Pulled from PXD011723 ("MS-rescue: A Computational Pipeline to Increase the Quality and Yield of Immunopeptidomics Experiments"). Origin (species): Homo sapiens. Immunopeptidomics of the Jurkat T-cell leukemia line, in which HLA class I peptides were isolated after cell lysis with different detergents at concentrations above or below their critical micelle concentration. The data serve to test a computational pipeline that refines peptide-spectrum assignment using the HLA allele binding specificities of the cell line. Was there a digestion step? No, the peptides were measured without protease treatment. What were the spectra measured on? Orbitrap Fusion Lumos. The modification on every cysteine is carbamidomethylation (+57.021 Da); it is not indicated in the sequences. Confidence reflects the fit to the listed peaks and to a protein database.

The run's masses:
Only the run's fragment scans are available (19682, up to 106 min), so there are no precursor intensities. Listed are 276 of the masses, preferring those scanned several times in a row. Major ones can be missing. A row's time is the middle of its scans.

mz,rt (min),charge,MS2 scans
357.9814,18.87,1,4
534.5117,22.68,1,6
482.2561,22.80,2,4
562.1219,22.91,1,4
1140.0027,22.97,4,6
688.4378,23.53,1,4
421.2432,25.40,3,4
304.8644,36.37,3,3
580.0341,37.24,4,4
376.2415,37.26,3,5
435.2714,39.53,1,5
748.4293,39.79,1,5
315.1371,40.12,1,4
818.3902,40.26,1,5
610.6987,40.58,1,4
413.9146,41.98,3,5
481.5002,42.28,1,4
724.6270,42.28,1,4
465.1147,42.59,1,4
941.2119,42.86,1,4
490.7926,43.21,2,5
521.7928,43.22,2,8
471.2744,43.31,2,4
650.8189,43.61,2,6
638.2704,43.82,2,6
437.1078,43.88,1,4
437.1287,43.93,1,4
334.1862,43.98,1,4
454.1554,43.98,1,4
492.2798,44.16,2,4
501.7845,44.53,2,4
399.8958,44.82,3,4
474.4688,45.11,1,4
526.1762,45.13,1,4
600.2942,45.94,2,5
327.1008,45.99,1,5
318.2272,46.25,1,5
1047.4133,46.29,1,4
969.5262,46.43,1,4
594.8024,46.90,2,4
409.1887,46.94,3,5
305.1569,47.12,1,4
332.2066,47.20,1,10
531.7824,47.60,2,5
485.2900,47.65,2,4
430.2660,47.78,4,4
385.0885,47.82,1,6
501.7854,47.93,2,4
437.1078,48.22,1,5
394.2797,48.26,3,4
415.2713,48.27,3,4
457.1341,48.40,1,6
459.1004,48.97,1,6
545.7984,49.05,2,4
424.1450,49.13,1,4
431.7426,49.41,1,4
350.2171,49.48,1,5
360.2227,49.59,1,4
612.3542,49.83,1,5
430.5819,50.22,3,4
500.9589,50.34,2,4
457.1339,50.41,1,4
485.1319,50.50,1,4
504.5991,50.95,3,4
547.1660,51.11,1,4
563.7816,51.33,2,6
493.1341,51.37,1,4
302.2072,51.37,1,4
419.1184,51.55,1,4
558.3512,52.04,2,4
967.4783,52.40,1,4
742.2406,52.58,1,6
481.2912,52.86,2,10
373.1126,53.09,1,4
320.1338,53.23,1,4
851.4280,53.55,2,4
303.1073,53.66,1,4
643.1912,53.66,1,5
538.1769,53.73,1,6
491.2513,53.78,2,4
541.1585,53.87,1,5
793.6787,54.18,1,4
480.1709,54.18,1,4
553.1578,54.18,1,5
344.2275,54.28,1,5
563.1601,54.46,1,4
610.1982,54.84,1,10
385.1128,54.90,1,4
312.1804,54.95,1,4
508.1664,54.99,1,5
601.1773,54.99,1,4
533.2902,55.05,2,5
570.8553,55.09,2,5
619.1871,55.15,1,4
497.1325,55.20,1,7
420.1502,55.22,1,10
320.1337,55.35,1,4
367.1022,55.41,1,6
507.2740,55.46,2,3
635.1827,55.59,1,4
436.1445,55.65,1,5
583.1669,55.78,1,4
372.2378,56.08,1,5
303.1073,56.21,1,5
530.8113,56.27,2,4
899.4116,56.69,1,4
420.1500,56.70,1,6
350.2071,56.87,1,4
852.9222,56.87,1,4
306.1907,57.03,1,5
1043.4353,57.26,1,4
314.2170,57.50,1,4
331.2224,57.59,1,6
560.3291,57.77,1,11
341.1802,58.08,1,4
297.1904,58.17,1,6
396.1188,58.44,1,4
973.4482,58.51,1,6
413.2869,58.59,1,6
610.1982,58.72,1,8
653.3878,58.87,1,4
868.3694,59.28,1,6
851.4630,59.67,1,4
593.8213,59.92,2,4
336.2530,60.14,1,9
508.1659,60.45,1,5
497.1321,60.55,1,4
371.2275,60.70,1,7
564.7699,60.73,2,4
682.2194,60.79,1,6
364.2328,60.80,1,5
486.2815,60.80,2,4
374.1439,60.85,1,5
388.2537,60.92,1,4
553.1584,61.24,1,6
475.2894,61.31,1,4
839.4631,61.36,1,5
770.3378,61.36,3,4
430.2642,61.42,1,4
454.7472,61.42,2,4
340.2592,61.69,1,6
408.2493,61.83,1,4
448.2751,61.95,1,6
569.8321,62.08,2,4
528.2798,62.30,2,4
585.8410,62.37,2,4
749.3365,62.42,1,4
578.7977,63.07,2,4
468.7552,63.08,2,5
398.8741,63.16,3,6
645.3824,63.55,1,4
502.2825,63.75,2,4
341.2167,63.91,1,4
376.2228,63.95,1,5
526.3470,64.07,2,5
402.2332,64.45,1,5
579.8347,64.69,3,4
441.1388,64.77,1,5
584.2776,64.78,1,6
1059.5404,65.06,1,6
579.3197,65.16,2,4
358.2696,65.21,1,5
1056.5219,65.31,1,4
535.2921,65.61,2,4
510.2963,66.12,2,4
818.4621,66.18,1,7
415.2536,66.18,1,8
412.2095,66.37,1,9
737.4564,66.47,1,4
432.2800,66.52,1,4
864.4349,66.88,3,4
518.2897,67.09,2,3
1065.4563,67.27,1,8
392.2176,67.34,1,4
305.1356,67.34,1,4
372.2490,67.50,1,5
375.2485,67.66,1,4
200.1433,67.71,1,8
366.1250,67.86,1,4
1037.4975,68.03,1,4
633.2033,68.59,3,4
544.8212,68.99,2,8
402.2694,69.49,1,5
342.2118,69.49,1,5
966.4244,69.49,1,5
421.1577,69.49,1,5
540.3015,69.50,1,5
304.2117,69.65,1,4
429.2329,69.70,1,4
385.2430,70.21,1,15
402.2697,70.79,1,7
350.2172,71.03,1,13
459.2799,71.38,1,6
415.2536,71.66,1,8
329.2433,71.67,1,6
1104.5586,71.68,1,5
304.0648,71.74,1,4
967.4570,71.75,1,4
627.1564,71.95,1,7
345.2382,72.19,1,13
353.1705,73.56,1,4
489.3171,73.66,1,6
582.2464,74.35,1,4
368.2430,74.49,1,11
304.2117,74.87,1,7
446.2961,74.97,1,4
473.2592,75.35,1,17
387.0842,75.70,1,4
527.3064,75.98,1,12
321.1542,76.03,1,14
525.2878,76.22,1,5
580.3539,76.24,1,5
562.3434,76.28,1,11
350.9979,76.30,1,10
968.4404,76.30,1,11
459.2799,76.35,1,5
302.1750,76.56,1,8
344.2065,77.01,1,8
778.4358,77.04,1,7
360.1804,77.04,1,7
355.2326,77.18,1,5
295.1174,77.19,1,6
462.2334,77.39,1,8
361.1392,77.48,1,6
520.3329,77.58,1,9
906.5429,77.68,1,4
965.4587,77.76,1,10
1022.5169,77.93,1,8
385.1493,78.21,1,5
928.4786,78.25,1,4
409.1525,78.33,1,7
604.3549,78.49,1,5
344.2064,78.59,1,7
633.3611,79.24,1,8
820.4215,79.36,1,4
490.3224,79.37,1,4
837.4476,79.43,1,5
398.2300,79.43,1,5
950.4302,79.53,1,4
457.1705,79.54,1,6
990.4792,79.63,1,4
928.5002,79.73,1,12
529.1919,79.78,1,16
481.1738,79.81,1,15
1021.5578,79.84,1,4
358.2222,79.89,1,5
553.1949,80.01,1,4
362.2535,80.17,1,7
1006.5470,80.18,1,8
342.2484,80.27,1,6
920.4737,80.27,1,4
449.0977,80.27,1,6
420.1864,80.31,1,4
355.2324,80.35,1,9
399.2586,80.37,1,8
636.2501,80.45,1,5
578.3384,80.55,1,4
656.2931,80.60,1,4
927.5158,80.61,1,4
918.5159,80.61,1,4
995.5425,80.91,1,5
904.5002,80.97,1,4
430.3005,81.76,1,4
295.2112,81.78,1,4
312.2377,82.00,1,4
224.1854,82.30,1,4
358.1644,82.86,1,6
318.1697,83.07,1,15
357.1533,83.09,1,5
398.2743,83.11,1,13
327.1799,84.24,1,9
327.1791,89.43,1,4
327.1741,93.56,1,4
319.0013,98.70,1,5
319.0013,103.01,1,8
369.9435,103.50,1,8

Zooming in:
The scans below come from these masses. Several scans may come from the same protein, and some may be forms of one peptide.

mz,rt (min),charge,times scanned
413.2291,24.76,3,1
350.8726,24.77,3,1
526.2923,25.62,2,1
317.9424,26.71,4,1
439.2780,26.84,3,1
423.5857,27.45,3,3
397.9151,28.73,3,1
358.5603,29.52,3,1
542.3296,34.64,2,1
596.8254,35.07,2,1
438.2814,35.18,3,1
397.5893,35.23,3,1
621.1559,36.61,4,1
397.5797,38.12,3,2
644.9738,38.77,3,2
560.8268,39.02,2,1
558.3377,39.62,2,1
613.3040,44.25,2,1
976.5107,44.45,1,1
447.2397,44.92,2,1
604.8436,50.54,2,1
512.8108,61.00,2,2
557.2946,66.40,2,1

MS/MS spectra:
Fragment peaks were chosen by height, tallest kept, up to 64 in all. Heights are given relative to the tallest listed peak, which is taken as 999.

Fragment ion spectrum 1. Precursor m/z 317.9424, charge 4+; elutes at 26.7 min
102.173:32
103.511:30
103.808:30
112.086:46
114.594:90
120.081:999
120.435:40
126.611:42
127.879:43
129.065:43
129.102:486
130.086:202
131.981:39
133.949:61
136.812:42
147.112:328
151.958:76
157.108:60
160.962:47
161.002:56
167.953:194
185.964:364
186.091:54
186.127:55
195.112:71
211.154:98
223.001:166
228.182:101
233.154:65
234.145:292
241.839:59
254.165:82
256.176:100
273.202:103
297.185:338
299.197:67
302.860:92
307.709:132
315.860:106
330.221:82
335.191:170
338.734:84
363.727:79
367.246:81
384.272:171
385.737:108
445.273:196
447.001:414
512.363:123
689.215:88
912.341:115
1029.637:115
Rank 1: RVKKFQFTSK
Confidence: 0.99
Protein: Ceramide kinase (CERK, Q8TCT0)
Identified fragments:
147.112	y1
234.145	y2
335.191	y3
256.176	b2
384.272	b3
512.363	b4
330.221	b5^2+
129.102	y1-H2O
130.086	y1-NH3
120.081	b2-NH3^2+
367.246	b3-NH3
385.737	b6-NH3^2+
228.182	a2
112.086	imm R-NH3

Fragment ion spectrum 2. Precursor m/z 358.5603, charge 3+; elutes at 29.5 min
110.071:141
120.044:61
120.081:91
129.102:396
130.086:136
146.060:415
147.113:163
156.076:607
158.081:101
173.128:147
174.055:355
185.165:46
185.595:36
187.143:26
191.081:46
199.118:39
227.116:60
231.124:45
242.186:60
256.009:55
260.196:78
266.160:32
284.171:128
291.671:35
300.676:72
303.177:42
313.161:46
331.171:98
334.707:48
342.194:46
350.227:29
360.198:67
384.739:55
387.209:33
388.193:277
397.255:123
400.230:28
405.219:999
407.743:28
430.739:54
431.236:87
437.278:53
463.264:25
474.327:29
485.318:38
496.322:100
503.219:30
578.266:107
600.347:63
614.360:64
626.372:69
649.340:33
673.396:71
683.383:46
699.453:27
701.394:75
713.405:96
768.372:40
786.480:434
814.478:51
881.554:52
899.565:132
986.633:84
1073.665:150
Rank 1: SLRKDTLLK
Confidence: 0.99
Protein: Inositol polyphosphate-4-phosphatase type I A (INPP4A, Q96PE3)
Identified fragments:
147.113	y1
260.196	y2
187.143	y3^2+
474.327	y4
437.278	y7^2+
986.633	y8
485.318	b4
600.347	b5
300.676	b5^2+
701.394	b6
814.478	b7
407.743	b7^2+
129.102	y1-H2O
130.086	y1-NH3
242.186	y2-H2O
350.227	y6-H2O^2+
291.671	b5-H2O^2+
683.383	b6-H2O
342.194	b6-H2O^2+
173.128	a2
673.396	a6
786.480	a7
1073.665	precursor

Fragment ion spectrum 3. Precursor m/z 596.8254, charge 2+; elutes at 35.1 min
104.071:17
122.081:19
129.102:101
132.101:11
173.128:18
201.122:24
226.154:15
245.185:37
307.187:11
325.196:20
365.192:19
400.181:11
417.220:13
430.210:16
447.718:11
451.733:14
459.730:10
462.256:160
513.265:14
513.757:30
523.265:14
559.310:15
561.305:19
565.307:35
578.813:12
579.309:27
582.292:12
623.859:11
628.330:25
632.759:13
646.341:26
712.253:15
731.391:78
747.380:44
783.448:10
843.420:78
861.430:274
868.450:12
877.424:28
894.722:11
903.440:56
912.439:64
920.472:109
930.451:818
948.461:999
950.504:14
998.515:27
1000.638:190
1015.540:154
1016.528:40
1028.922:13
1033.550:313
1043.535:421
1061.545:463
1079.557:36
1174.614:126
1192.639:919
Rank 1: APRHPSTNSLL
Confidence: 0.99
Protein: NADH dehydrogenase [ubiquinone] 1 alpha subcomplex assembly factor 4 (NDUFAF4, Q9P032)
Identified fragments:
132.101	y1
245.185	y2
731.391	y7
868.450	y8
561.305	y10^2+
325.196	b3
462.256	b4
559.310	b5
646.341	b6
747.380	b7
861.430	b8
948.461	b9
1061.545	b10
307.187	b3-H2O
628.330	b6-H2O
365.192	b7-H2O^2+
843.420	b8-H2O
930.451	b9-H2O
1043.535	b10-H2O
920.472	a9
1033.550	a10
1192.639	precursor
173.128	int. SL-CO
201.122	int. SL
400.181	int. PSTN

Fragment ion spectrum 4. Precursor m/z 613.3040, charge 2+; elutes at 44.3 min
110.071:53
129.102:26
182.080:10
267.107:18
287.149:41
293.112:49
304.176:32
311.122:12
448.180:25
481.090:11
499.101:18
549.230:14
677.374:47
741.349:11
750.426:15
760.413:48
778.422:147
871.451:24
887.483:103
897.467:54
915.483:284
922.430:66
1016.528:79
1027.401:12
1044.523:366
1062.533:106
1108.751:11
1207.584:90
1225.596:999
Rank 1: FRPLYTHEY
Confidence: 0.99
Protein: Translocation protein SEC62 (SEC62, Q99442)
Identified fragments:
182.080	y1
311.122	y2
448.180	y3
549.230	y4
922.430	y7
304.176	b2
677.374	b5
778.422	b6
915.483	b7
1044.523	b8
293.112	y2-H2O
287.149	b2-NH3
760.413	b6-H2O
897.467	b7-H2O
750.426	a6
887.483	a7
1016.528	a8
1225.596	precursor
267.107	int. HE
741.349	int. PLYTHE
110.071	imm H

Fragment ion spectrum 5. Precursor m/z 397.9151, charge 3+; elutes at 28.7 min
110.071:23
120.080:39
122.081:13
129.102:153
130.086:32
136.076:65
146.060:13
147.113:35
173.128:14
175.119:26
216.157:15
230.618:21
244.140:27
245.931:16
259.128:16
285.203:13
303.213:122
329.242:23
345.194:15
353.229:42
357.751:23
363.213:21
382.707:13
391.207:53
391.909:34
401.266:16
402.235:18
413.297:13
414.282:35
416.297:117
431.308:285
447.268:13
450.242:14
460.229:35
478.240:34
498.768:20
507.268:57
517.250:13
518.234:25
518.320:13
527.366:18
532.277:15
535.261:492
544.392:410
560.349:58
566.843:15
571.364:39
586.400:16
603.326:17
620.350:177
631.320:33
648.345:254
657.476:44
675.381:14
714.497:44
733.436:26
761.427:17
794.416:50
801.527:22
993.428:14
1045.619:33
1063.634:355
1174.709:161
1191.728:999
Rank 1: RSFSGLIKRK
Confidence: 0.99
Protein: Rho GTPase-activating protein 19 (ARHGAP19, Q14CB8)
Identified fragments:
147.113	y1
303.213	y2
431.308	y3
216.157	y3^2+
544.392	y4
657.476	y5
329.242	y5^2+
714.497	y6
357.751	y6^2+
801.527	y7
401.266	y7^2+
518.320	y9^2+
244.140	b2
391.207	b3
478.240	b4
535.261	b5
648.345	b6
761.427	b7
1045.619	b9
129.102	y1-H2O
130.086	y1-NH3
285.203	y2-H2O
413.297	y3-H2O
414.282	y3-NH3
527.366	y4-NH3
460.229	b4-H2O
230.618	b4-H2O^2+
517.250	b5-H2O
518.234	b5-NH3
259.128	b5-H2O^2+
631.320	b6-NH3
363.213	a3
450.242	a4
507.268	a5
620.350	a6
733.436	a7
391.909	precursor-H2O^3+
1191.728	precursor
120.080	imm F

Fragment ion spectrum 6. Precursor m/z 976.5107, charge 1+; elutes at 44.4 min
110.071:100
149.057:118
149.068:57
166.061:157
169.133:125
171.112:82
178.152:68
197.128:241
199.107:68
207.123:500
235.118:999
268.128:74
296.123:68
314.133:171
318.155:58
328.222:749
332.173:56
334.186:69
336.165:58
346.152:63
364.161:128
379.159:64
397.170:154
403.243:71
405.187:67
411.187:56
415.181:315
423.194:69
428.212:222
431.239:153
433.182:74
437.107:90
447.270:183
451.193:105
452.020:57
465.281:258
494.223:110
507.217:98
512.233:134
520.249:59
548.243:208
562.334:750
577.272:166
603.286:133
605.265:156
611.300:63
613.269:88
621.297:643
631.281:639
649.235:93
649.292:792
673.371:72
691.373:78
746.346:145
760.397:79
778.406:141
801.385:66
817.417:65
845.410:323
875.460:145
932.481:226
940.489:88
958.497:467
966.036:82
Rank 1: TPSEPHPVL
Confidence: 0.99
Protein: YTH domain-containing family protein 2 (YTHDF2, Q9Y5A9)
Identified fragments:
328.222	y3
465.281	y4
562.334	y5
691.373	y6
778.406	y7
875.460	y8
199.107	b2
415.181	b4
512.233	b5
649.292	b6
746.346	b7
845.410	b8
447.270	y4-H2O
673.371	y6-H2O
760.397	y7-H2O
397.170	b4-H2O
494.223	b5-H2O
631.281	b6-H2O
171.112	a2
621.297	a6
817.417	a8
958.497	precursor-H2O
169.133	int. PV-CO
197.128	int. PV
207.123	int. PH-CO
235.118	int. PH
296.123	int. PSE-H2O
314.133	int. PSE
332.173	int. PHP
334.186	int. HPV
346.152	int. EPH-H2O
364.161	int. EPH
411.187	int. PSEP
431.239	int. PHPV
451.193	int. SEPH
548.243	int. PSEPH
110.071	imm H

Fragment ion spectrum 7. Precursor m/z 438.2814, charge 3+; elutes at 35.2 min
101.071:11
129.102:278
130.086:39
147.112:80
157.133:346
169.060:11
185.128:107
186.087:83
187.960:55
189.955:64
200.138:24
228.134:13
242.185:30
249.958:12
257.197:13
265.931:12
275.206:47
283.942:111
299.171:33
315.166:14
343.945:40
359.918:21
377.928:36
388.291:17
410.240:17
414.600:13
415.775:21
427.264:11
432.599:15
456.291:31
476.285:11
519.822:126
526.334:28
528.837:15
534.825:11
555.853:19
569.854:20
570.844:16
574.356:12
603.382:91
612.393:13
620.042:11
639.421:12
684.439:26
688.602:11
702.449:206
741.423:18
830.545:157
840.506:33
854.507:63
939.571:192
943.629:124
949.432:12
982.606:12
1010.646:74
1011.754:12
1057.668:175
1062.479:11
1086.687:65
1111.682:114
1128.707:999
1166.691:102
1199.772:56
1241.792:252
Rank 1: ALANLKVSQIKK
Confidence: 0.99
Protein: Serine--tRNA ligase, cytoplasmic (SARS1, P49591)
Identified fragments:
147.112	y1
275.206	y2
388.291	y3
603.382	y5
702.449	y6
830.545	y7
415.775	y7^2+
943.629	y8
1057.668	y9
1128.707	y10
1241.792	y11
414.600	y11^3+
185.128	b2
519.822	b10^2+
129.102	y1-H2O
130.086	y1-NH3
257.197	y2-H2O
684.439	y6-H2O
1111.682	y10-NH3
555.853	y10-H2O^2+
612.393	y11-H2O^2+
157.133	a2
186.087	int. AN
200.138	int. NL-CO
228.134	int. NL
242.185	int. LK
299.171	int. LAN
315.166	int. VSQ
427.264	int. ANLK
101.071	imm Q

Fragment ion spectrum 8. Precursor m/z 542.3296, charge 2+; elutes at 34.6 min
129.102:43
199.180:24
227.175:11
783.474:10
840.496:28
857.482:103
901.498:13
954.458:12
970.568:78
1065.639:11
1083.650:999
Rank 1: ILAERSLGPK
Confidence: 0.90
Protein: Choline kinase alpha (CHKA, P35790)
Identified fragments:
857.482	y8
970.568	y9
227.175	b2
783.474	b7
840.496	b8
129.102	y1-H2O
199.180	a2
1083.650	precursor

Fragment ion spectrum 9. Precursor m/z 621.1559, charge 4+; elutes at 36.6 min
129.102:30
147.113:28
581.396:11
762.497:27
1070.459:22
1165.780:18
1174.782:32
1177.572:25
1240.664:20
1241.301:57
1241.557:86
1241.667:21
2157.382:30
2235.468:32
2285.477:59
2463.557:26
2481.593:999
Rank 1: none found

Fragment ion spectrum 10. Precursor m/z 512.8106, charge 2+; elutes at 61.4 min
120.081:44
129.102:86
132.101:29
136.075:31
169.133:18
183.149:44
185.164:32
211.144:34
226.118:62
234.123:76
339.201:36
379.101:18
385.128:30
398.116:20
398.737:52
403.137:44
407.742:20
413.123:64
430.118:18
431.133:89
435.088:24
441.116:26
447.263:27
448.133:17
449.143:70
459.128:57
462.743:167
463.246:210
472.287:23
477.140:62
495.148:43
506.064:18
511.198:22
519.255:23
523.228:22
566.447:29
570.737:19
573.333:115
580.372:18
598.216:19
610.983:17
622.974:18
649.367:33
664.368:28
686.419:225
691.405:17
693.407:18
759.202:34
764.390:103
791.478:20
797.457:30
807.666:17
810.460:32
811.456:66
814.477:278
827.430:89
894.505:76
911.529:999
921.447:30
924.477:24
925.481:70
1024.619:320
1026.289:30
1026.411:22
Rank 1: LPQLTSPRL
Confidence: 0.98
Protein: Cullin-associated NEDD8-dissociated protein 1 (CAND1, Q86VP6)
Identified fragments:
132.101	y1
472.287	y4
573.333	y5
686.419	y6
814.477	y7
407.742	y7^2+
911.529	y8
211.144	b2
339.201	b3
447.263	b8^2+
797.457	y7-NH3
398.737	y7-H2O^2+
894.505	y8-NH3
183.149	a2
1024.619	precursor
226.118	int. PQ

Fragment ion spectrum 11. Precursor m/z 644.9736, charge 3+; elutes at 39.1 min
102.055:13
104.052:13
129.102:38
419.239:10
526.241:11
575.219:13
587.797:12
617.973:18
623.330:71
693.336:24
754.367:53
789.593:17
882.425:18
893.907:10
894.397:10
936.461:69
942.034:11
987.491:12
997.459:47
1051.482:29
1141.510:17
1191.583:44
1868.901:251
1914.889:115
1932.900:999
Rank 1: RVYFGMQDGSVNM[Oxidation]REK
Confidence: 0.99
Protein: Ribose-5-phosphate isomerase (RPIA, P49247)
Identified fragments:
693.336	y5
936.461	y8
1051.482	y9
526.241	y9^2+
419.239	b3
623.330	b5
754.367	b6
882.425	b7
997.459	b8
1141.510	b10
893.907	b15^2+
129.102	y1-H2O
987.491	y9-CH4SO
1932.900	precursor
102.055	imm E
104.052	imm M

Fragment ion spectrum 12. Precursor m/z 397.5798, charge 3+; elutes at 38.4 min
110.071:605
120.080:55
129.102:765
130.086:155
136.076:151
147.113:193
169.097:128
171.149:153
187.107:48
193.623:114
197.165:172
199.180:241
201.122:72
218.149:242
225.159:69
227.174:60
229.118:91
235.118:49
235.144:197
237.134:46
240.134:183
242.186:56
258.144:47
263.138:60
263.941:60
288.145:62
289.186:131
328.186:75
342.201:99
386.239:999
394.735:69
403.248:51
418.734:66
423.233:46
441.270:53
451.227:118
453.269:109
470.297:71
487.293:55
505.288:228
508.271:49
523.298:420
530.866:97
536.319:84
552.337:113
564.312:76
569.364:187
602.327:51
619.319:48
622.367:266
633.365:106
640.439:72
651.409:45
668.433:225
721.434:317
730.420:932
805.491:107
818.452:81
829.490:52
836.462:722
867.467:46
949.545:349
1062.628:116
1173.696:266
Rank 1: KLLDVVHPAAK
Confidence: 0.99
Protein: T-complex protein 1 subunit eta (CCT7, Q99832)
Identified fragments:
147.113	y1
218.149	y2
289.186	y3
386.239	y4
193.623	y4^2+
523.298	y5
622.367	y6
721.434	y7
836.462	y8
418.734	y8^2+
949.545	y9
1062.628	y10
242.186	b2
470.297	b4
569.364	b5
668.433	b6
805.491	b7
403.248	b7^2+
487.293	b9^2+
129.102	y1-H2O
130.086	y1-NH3
201.122	y2-NH3
818.452	y8-H2O
225.159	b2-NH3
453.269	b4-NH3
552.337	b5-NH3
651.409	b6-NH3
394.735	b7-NH3^2+
640.439	a6
169.097	int. PA
199.180	int. LL-CO
227.174	int. LL
229.118	int. LD
235.118	int. HP
237.134	int. VH
240.134	int. PAA
328.186	int. LDV
342.201	int. LLD
441.270	int. LLDV
451.227	int. DVVH
110.071	imm H

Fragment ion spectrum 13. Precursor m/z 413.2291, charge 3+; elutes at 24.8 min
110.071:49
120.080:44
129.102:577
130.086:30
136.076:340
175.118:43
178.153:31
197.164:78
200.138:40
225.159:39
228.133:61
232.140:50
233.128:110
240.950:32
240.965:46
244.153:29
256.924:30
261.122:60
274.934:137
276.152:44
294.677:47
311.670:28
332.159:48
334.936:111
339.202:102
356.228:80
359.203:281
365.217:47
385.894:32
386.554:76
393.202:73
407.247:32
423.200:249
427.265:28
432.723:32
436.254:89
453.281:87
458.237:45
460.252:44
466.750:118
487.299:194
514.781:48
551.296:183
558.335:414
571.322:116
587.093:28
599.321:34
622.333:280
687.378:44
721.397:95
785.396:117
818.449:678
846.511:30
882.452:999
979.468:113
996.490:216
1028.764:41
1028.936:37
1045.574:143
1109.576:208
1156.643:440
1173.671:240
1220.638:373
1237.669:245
Rank 1: KLNPYAKTM[Oxidation]R
Confidence: 0.99
Protein: Large ribosomal subunit protein uL4 (RPL4, P36578)
Identified fragments:
175.118	y1
423.200	y3
551.296	y4
276.152	y4^2+
622.333	y5
311.670	y5^2+
785.396	y6
393.202	y6^2+
882.452	y7
996.490	y8
1109.576	y9
356.228	b3
453.281	b4
687.378	b6
359.203	y3-CH4SO
487.299	y4-CH4SO
244.153	y4-CH4SO^2+
558.335	y5-CH4SO
721.397	y6-CH4SO
818.449	y7-CH4SO
432.723	y7-H2O^2+
979.468	y8-NH3
1045.574	y9-CH4SO
225.159	b2-NH3
339.202	b3-NH3
436.254	b4-NH3
599.321	b5-NH3
1237.669	precursor
332.159	int. PYA
460.252	int. PYAK
136.076	imm Y

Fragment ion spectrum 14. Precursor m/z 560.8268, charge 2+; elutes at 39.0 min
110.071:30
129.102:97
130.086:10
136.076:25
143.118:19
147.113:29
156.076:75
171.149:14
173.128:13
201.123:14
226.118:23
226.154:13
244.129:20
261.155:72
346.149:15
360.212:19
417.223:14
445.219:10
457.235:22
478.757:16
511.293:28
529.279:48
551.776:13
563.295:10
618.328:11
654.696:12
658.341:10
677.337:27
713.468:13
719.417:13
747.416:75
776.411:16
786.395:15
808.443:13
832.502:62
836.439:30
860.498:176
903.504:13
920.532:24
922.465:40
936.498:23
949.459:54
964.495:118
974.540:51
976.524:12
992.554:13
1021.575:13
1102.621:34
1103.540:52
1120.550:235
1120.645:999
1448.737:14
Rank 1: VTYRNLINK
Confidence: 0.99
Protein: Something about silencing protein 10 (UTP3, Q9NQZ2)
Identified fragments:
147.113	y1
261.155	y2
920.532	y7
1021.575	y8
511.293	y8^2+
201.123	b2
747.416	b6
860.498	b7
974.540	b8
129.102	y1-H2O
130.086	y1-NH3
244.129	y2-NH3
903.504	y7-NH3
173.128	a2
719.417	a6
832.502	a7
1120.645	precursor
136.076	imm Y

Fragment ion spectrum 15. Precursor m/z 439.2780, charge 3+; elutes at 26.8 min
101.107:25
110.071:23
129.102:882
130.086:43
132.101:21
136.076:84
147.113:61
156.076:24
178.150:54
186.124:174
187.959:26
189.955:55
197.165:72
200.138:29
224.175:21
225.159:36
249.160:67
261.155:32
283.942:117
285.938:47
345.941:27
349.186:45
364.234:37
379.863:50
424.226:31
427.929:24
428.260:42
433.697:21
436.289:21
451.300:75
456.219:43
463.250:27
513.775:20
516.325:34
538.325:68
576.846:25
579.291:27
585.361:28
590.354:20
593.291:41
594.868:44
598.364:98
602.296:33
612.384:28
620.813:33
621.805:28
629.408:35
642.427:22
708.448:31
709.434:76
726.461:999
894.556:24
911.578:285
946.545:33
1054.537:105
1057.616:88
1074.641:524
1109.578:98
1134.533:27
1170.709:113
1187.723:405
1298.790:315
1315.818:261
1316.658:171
Rank 1: KLYGKPIRVNK
Confidence: 0.99
Protein: Splicing factor 3B subunit 4 (SF3B4, Q15427)
Identified fragments:
147.113	y1
261.155	y2
516.325	y4
629.408	y5
726.461	y6
911.578	y8
1074.641	y9
1187.723	y10
585.361	b10^2+
129.102	y1-H2O
130.086	y1-NH3
612.384	y5-NH3
709.434	y6-NH3
894.556	y8-NH3
1057.616	y9-NH3
224.175	b2-H2O
225.159	b2-NH3
576.846	b10-NH3^2+
101.107	a1
1315.818	precursor
186.124	int. GK
349.186	int. YGK
136.076	imm Y

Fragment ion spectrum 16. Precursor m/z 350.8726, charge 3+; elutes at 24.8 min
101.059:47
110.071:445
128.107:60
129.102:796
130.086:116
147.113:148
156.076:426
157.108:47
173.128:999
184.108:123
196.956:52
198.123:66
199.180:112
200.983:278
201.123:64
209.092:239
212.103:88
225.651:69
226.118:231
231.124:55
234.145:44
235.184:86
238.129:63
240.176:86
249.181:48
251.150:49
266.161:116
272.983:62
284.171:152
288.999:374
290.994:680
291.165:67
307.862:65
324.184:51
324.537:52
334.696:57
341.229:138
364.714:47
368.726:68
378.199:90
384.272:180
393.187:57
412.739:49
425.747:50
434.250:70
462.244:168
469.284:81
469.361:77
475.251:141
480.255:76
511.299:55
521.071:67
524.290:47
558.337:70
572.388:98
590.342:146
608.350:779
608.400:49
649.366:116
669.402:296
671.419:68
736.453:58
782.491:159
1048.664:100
Rank 1: SLNKPNIHK
Confidence: 0.99
Protein: Zinc finger protein 251 (ZNF251, Q9BRH9)
Identified fragments:
147.113	y1
284.171	y2
511.299	y4
608.350	y5
368.726	y6^2+
425.747	y7^2+
201.123	b2
129.102	y1-H2O
130.086	y1-NH3
266.161	y2-H2O
173.128	a2
462.244	int. PNIH
110.071	imm H

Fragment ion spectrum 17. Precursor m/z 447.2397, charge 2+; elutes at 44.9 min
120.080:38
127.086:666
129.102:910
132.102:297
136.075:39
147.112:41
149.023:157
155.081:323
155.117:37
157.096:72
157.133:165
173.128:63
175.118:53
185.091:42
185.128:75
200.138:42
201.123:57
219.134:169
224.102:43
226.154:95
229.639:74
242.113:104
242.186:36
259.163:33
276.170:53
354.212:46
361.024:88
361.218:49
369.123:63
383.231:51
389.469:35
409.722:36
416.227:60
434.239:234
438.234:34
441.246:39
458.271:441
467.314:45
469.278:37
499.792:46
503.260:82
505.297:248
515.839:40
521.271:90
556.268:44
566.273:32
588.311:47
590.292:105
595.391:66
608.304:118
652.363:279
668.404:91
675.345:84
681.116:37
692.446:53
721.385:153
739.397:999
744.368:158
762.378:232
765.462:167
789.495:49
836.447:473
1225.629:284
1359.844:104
Rank 1: GPSFKASSL
Confidence: 0.99
Protein: Inositol polyphosphate-4-phosphatase type I A (INPP4A, Q96PE3)
Identified fragments:
132.102	y1
219.134	y2
505.297	y5
652.363	y6
739.397	y7
836.447	y8
155.081	b2
242.113	b3
588.311	b6
675.345	b7
762.378	b8
201.123	y2-H2O
721.385	y7-H2O
409.722	y8-H2O^2+
224.102	b3-H2O
744.368	b8-H2O
127.086	a2
438.234	precursor-H2O^2+
157.096	int. PS-CO
185.091	int. PS
200.138	int. KA
276.170	int. FK
434.239	int. SFKA
120.080	imm F

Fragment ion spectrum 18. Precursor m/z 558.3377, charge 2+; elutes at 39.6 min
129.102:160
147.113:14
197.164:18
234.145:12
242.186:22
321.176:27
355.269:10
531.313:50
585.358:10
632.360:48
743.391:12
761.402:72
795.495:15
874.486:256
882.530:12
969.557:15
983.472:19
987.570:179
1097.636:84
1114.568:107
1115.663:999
Rank 1: KLLETPISSK
Confidence: 0.99
Protein: Centrosomal protein of 152 kDa (CEP152, O94986)
Identified fragments:
147.113	y1
234.145	y2
321.176	y3
531.313	y5
632.360	y6
761.402	y7
874.486	y8
987.570	y9
242.186	b2
355.269	b3
585.358	b5
795.495	b7
882.530	b8
969.557	b9
129.102	y1-H2O
743.391	y7-H2O
1115.663	precursor

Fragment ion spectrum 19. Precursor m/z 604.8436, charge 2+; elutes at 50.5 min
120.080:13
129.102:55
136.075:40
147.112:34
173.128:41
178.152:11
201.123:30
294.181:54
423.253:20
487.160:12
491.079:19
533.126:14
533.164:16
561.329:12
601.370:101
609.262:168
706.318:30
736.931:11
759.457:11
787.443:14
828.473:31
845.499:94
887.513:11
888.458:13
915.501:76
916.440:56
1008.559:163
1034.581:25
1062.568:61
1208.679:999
Rank 1: SLYPRGIQFK
Confidence: 0.99
Protein: Linker for activation of T-cells family member 1 (LAT, O43561)
Identified fragments:
147.112	y1
294.181	y2
845.499	y7
423.253	y7^2+
1008.559	y8
561.329	y9^2+
201.123	b2
787.443	b7
915.501	b8
1062.568	b9
129.102	y1-H2O
828.473	y7-NH3
173.128	a2
887.513	a8
1034.581	a9
1208.679	precursor
120.080	imm F
136.075	imm Y

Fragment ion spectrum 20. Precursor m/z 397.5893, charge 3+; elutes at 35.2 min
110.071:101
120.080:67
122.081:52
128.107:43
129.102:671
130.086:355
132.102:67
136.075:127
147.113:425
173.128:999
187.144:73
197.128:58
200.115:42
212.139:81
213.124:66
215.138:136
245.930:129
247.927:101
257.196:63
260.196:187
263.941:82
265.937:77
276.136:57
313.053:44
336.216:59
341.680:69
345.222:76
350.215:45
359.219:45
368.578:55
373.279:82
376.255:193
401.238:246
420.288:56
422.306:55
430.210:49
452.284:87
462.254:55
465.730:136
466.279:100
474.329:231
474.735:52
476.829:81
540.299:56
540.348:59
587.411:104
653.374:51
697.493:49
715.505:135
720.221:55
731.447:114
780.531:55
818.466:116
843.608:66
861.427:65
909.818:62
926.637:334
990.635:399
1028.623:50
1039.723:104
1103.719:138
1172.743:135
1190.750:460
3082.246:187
Rank 1: SLM[Oxidation]KKITLLK
Confidence: 0.99
Protein: Serine/threonine-protein kinase PLK1 (PLK1, P53350)
Identified fragments:
147.113	y1
260.196	y2
373.279	y3
187.144	y3^2+
474.329	y4
587.411	y5
715.505	y6
843.608	y7
422.306	y7^2+
990.635	y8
1103.719	y9
368.578	y9^3+
359.219	b6^2+
129.102	y1-H2O
130.086	y1-NH3
697.493	y6-H2O
926.637	y8-CH4SO
1039.723	y9-CH4SO
540.348	b5-CH4SO
350.215	b6-H2O^2+
173.128	a2
376.255	precursor-CH4SO^3+
1190.750	precursor
197.128	int. IT-H2O
215.138	int. IT
257.196	int. KK
276.136	int. M[Oxidation]K

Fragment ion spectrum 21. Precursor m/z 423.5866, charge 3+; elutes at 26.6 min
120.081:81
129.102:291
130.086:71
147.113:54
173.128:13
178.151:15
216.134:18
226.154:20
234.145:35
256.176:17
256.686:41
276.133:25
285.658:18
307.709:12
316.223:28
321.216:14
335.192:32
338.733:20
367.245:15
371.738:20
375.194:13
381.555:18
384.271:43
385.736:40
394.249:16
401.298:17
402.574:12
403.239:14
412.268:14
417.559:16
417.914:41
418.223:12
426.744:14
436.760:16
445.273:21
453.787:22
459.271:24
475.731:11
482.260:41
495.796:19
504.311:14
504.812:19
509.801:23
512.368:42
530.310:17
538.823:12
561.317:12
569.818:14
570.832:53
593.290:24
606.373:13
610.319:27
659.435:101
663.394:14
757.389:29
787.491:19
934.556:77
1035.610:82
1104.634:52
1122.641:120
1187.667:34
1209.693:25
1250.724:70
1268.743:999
Same neutral mass as scan 1, in a different charge state and at about the same time. The peaks in common include that scan's b2, b3, b4, y1, y2 and y3.
Rank 1: RVKKFQFTSK
Confidence: 0.99
Protein: Ceramide kinase (CERK, Q8TCT0)
Identified fragments:
147.113	y1
234.145	y2
335.192	y3
482.260	y4
610.319	y5
757.389	y6
256.176	b2
384.271	b3
512.368	b4
256.686	b4^2+
659.435	b5
787.491	b6
394.249	b6^2+
934.556	b7
1035.610	b8
1122.641	b9
129.102	y1-H2O
130.086	y1-NH3
216.134	y2-H2O
593.290	y5-NH3
120.081	b2-NH3^2+
367.245	b3-NH3
321.216	b5-H2O^2+
385.736	b6-NH3^2+
459.271	b7-NH3^2+
1104.634	b9-H2O
417.914	precursor-NH3^3+
1268.743	precursor

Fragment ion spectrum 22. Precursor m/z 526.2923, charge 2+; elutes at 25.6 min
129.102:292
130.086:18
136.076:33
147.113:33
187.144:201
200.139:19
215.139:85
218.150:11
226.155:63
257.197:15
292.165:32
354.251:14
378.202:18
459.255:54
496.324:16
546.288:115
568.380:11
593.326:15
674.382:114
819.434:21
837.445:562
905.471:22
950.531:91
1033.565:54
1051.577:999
Rank 1: TLYKSPSQK
Confidence: 0.99
Protein: DNA repair protein RAD51 homolog 3 (RAD51C, O43502)
Identified fragments:
147.113	y1
459.255	y4
546.288	y5
674.382	y6
837.445	y7
950.531	y8
215.139	b2
378.202	b3
593.326	b5
905.471	b8
129.102	y1-H2O
130.086	y1-NH3
819.434	y7-H2O
187.144	a2
1051.577	precursor
292.165	int. YK
136.076	imm Y

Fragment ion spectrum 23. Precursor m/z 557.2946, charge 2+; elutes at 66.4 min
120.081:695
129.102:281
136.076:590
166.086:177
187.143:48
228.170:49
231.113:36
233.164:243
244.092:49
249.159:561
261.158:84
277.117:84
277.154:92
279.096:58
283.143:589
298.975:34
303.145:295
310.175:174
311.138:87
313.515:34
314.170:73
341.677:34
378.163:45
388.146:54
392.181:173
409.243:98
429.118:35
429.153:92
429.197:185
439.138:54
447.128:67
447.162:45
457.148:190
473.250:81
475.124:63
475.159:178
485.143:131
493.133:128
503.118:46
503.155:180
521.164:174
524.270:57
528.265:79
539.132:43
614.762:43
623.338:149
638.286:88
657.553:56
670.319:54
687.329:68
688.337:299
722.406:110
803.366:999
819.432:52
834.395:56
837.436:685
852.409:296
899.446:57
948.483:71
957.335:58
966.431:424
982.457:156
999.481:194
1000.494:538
Rank 1: LYDVVDVKY
Confidence: 0.99
Protein: Ganglioside-induced differentiation-associated protein 2 (GDAP2, Q9NXN4)
Identified fragments:
310.175	y2
409.243	y3
524.270	y4
623.338	y5
722.406	y6
837.436	y7
1000.494	y8
277.154	b2
392.181	b3
687.329	b6-H2O
249.159	a2
314.170	int. DVV
378.163	int. YDV
429.197	int. DVVD
136.076	imm Y

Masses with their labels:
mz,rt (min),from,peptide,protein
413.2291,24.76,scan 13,KLNPYAKTM[Oxidation]R,RPL4
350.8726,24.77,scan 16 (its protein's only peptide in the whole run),SLNKPNIHK,ZNF251 (rests on one peptide)
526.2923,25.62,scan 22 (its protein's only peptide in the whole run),TLYKSPSQK,RAD51C (rests on one peptide)
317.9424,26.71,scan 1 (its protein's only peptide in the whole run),RVKKFQFTSK,CERK (rests on one peptide)
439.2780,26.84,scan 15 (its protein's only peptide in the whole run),KLYGKPIRVNK,SF3B4 (rests on one peptide)
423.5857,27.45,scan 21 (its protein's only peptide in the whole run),RVKKFQFTSK,CERK (rests on one peptide)
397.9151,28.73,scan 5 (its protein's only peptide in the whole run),RSFSGLIKRK,ARHGAP19 (rests on one peptide)
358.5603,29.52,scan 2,SLRKDTLLK,INPP4A
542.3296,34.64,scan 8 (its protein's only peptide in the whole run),ILAERSLGPK,CHKA (rests on one peptide)
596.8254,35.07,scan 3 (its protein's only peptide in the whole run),APRHPSTNSLL,NDUFAF4 (rests on one peptide)
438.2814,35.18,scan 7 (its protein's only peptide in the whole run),ALANLKVSQIKK,SARS1 (rests on one peptide)
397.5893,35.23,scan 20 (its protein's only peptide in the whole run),SLM[Oxidation]KKITLLK,PLK1 (rests on one peptide)
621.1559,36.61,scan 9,no label,-
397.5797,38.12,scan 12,KLLDVVHPAAK,CCT7
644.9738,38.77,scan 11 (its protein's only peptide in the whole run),RVYFGMQDGSVNM[Oxidation]REK,RPIA (rests on one peptide)
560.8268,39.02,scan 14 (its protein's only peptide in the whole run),VTYRNLINK,UTP3 (rests on one peptide)
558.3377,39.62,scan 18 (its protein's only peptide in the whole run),KLLETPISSK,CEP152 (rests on one peptide)
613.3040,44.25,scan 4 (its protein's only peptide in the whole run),FRPLYTHEY,SEC62 (rests on one peptide)
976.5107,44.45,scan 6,TPSEPHPVL,YTHDF2
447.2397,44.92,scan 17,GPSFKASSL,INPP4A
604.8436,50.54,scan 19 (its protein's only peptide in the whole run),SLYPRGIQFK,LAT (rests on one peptide)
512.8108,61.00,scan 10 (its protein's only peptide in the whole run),LPQLTSPRL,CAND1 (rests on one peptide)
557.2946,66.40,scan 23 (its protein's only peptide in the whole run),LYDVVDVKY,GDAP2 (rests on one peptide)

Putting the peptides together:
- Scans 2 and 17: 2 peptides of Inositol polyphosphate-4-phosphatase type I A (INPP4A, Q96PE3). These scans cover residues 214-222 and 317-325 of its 977 residues.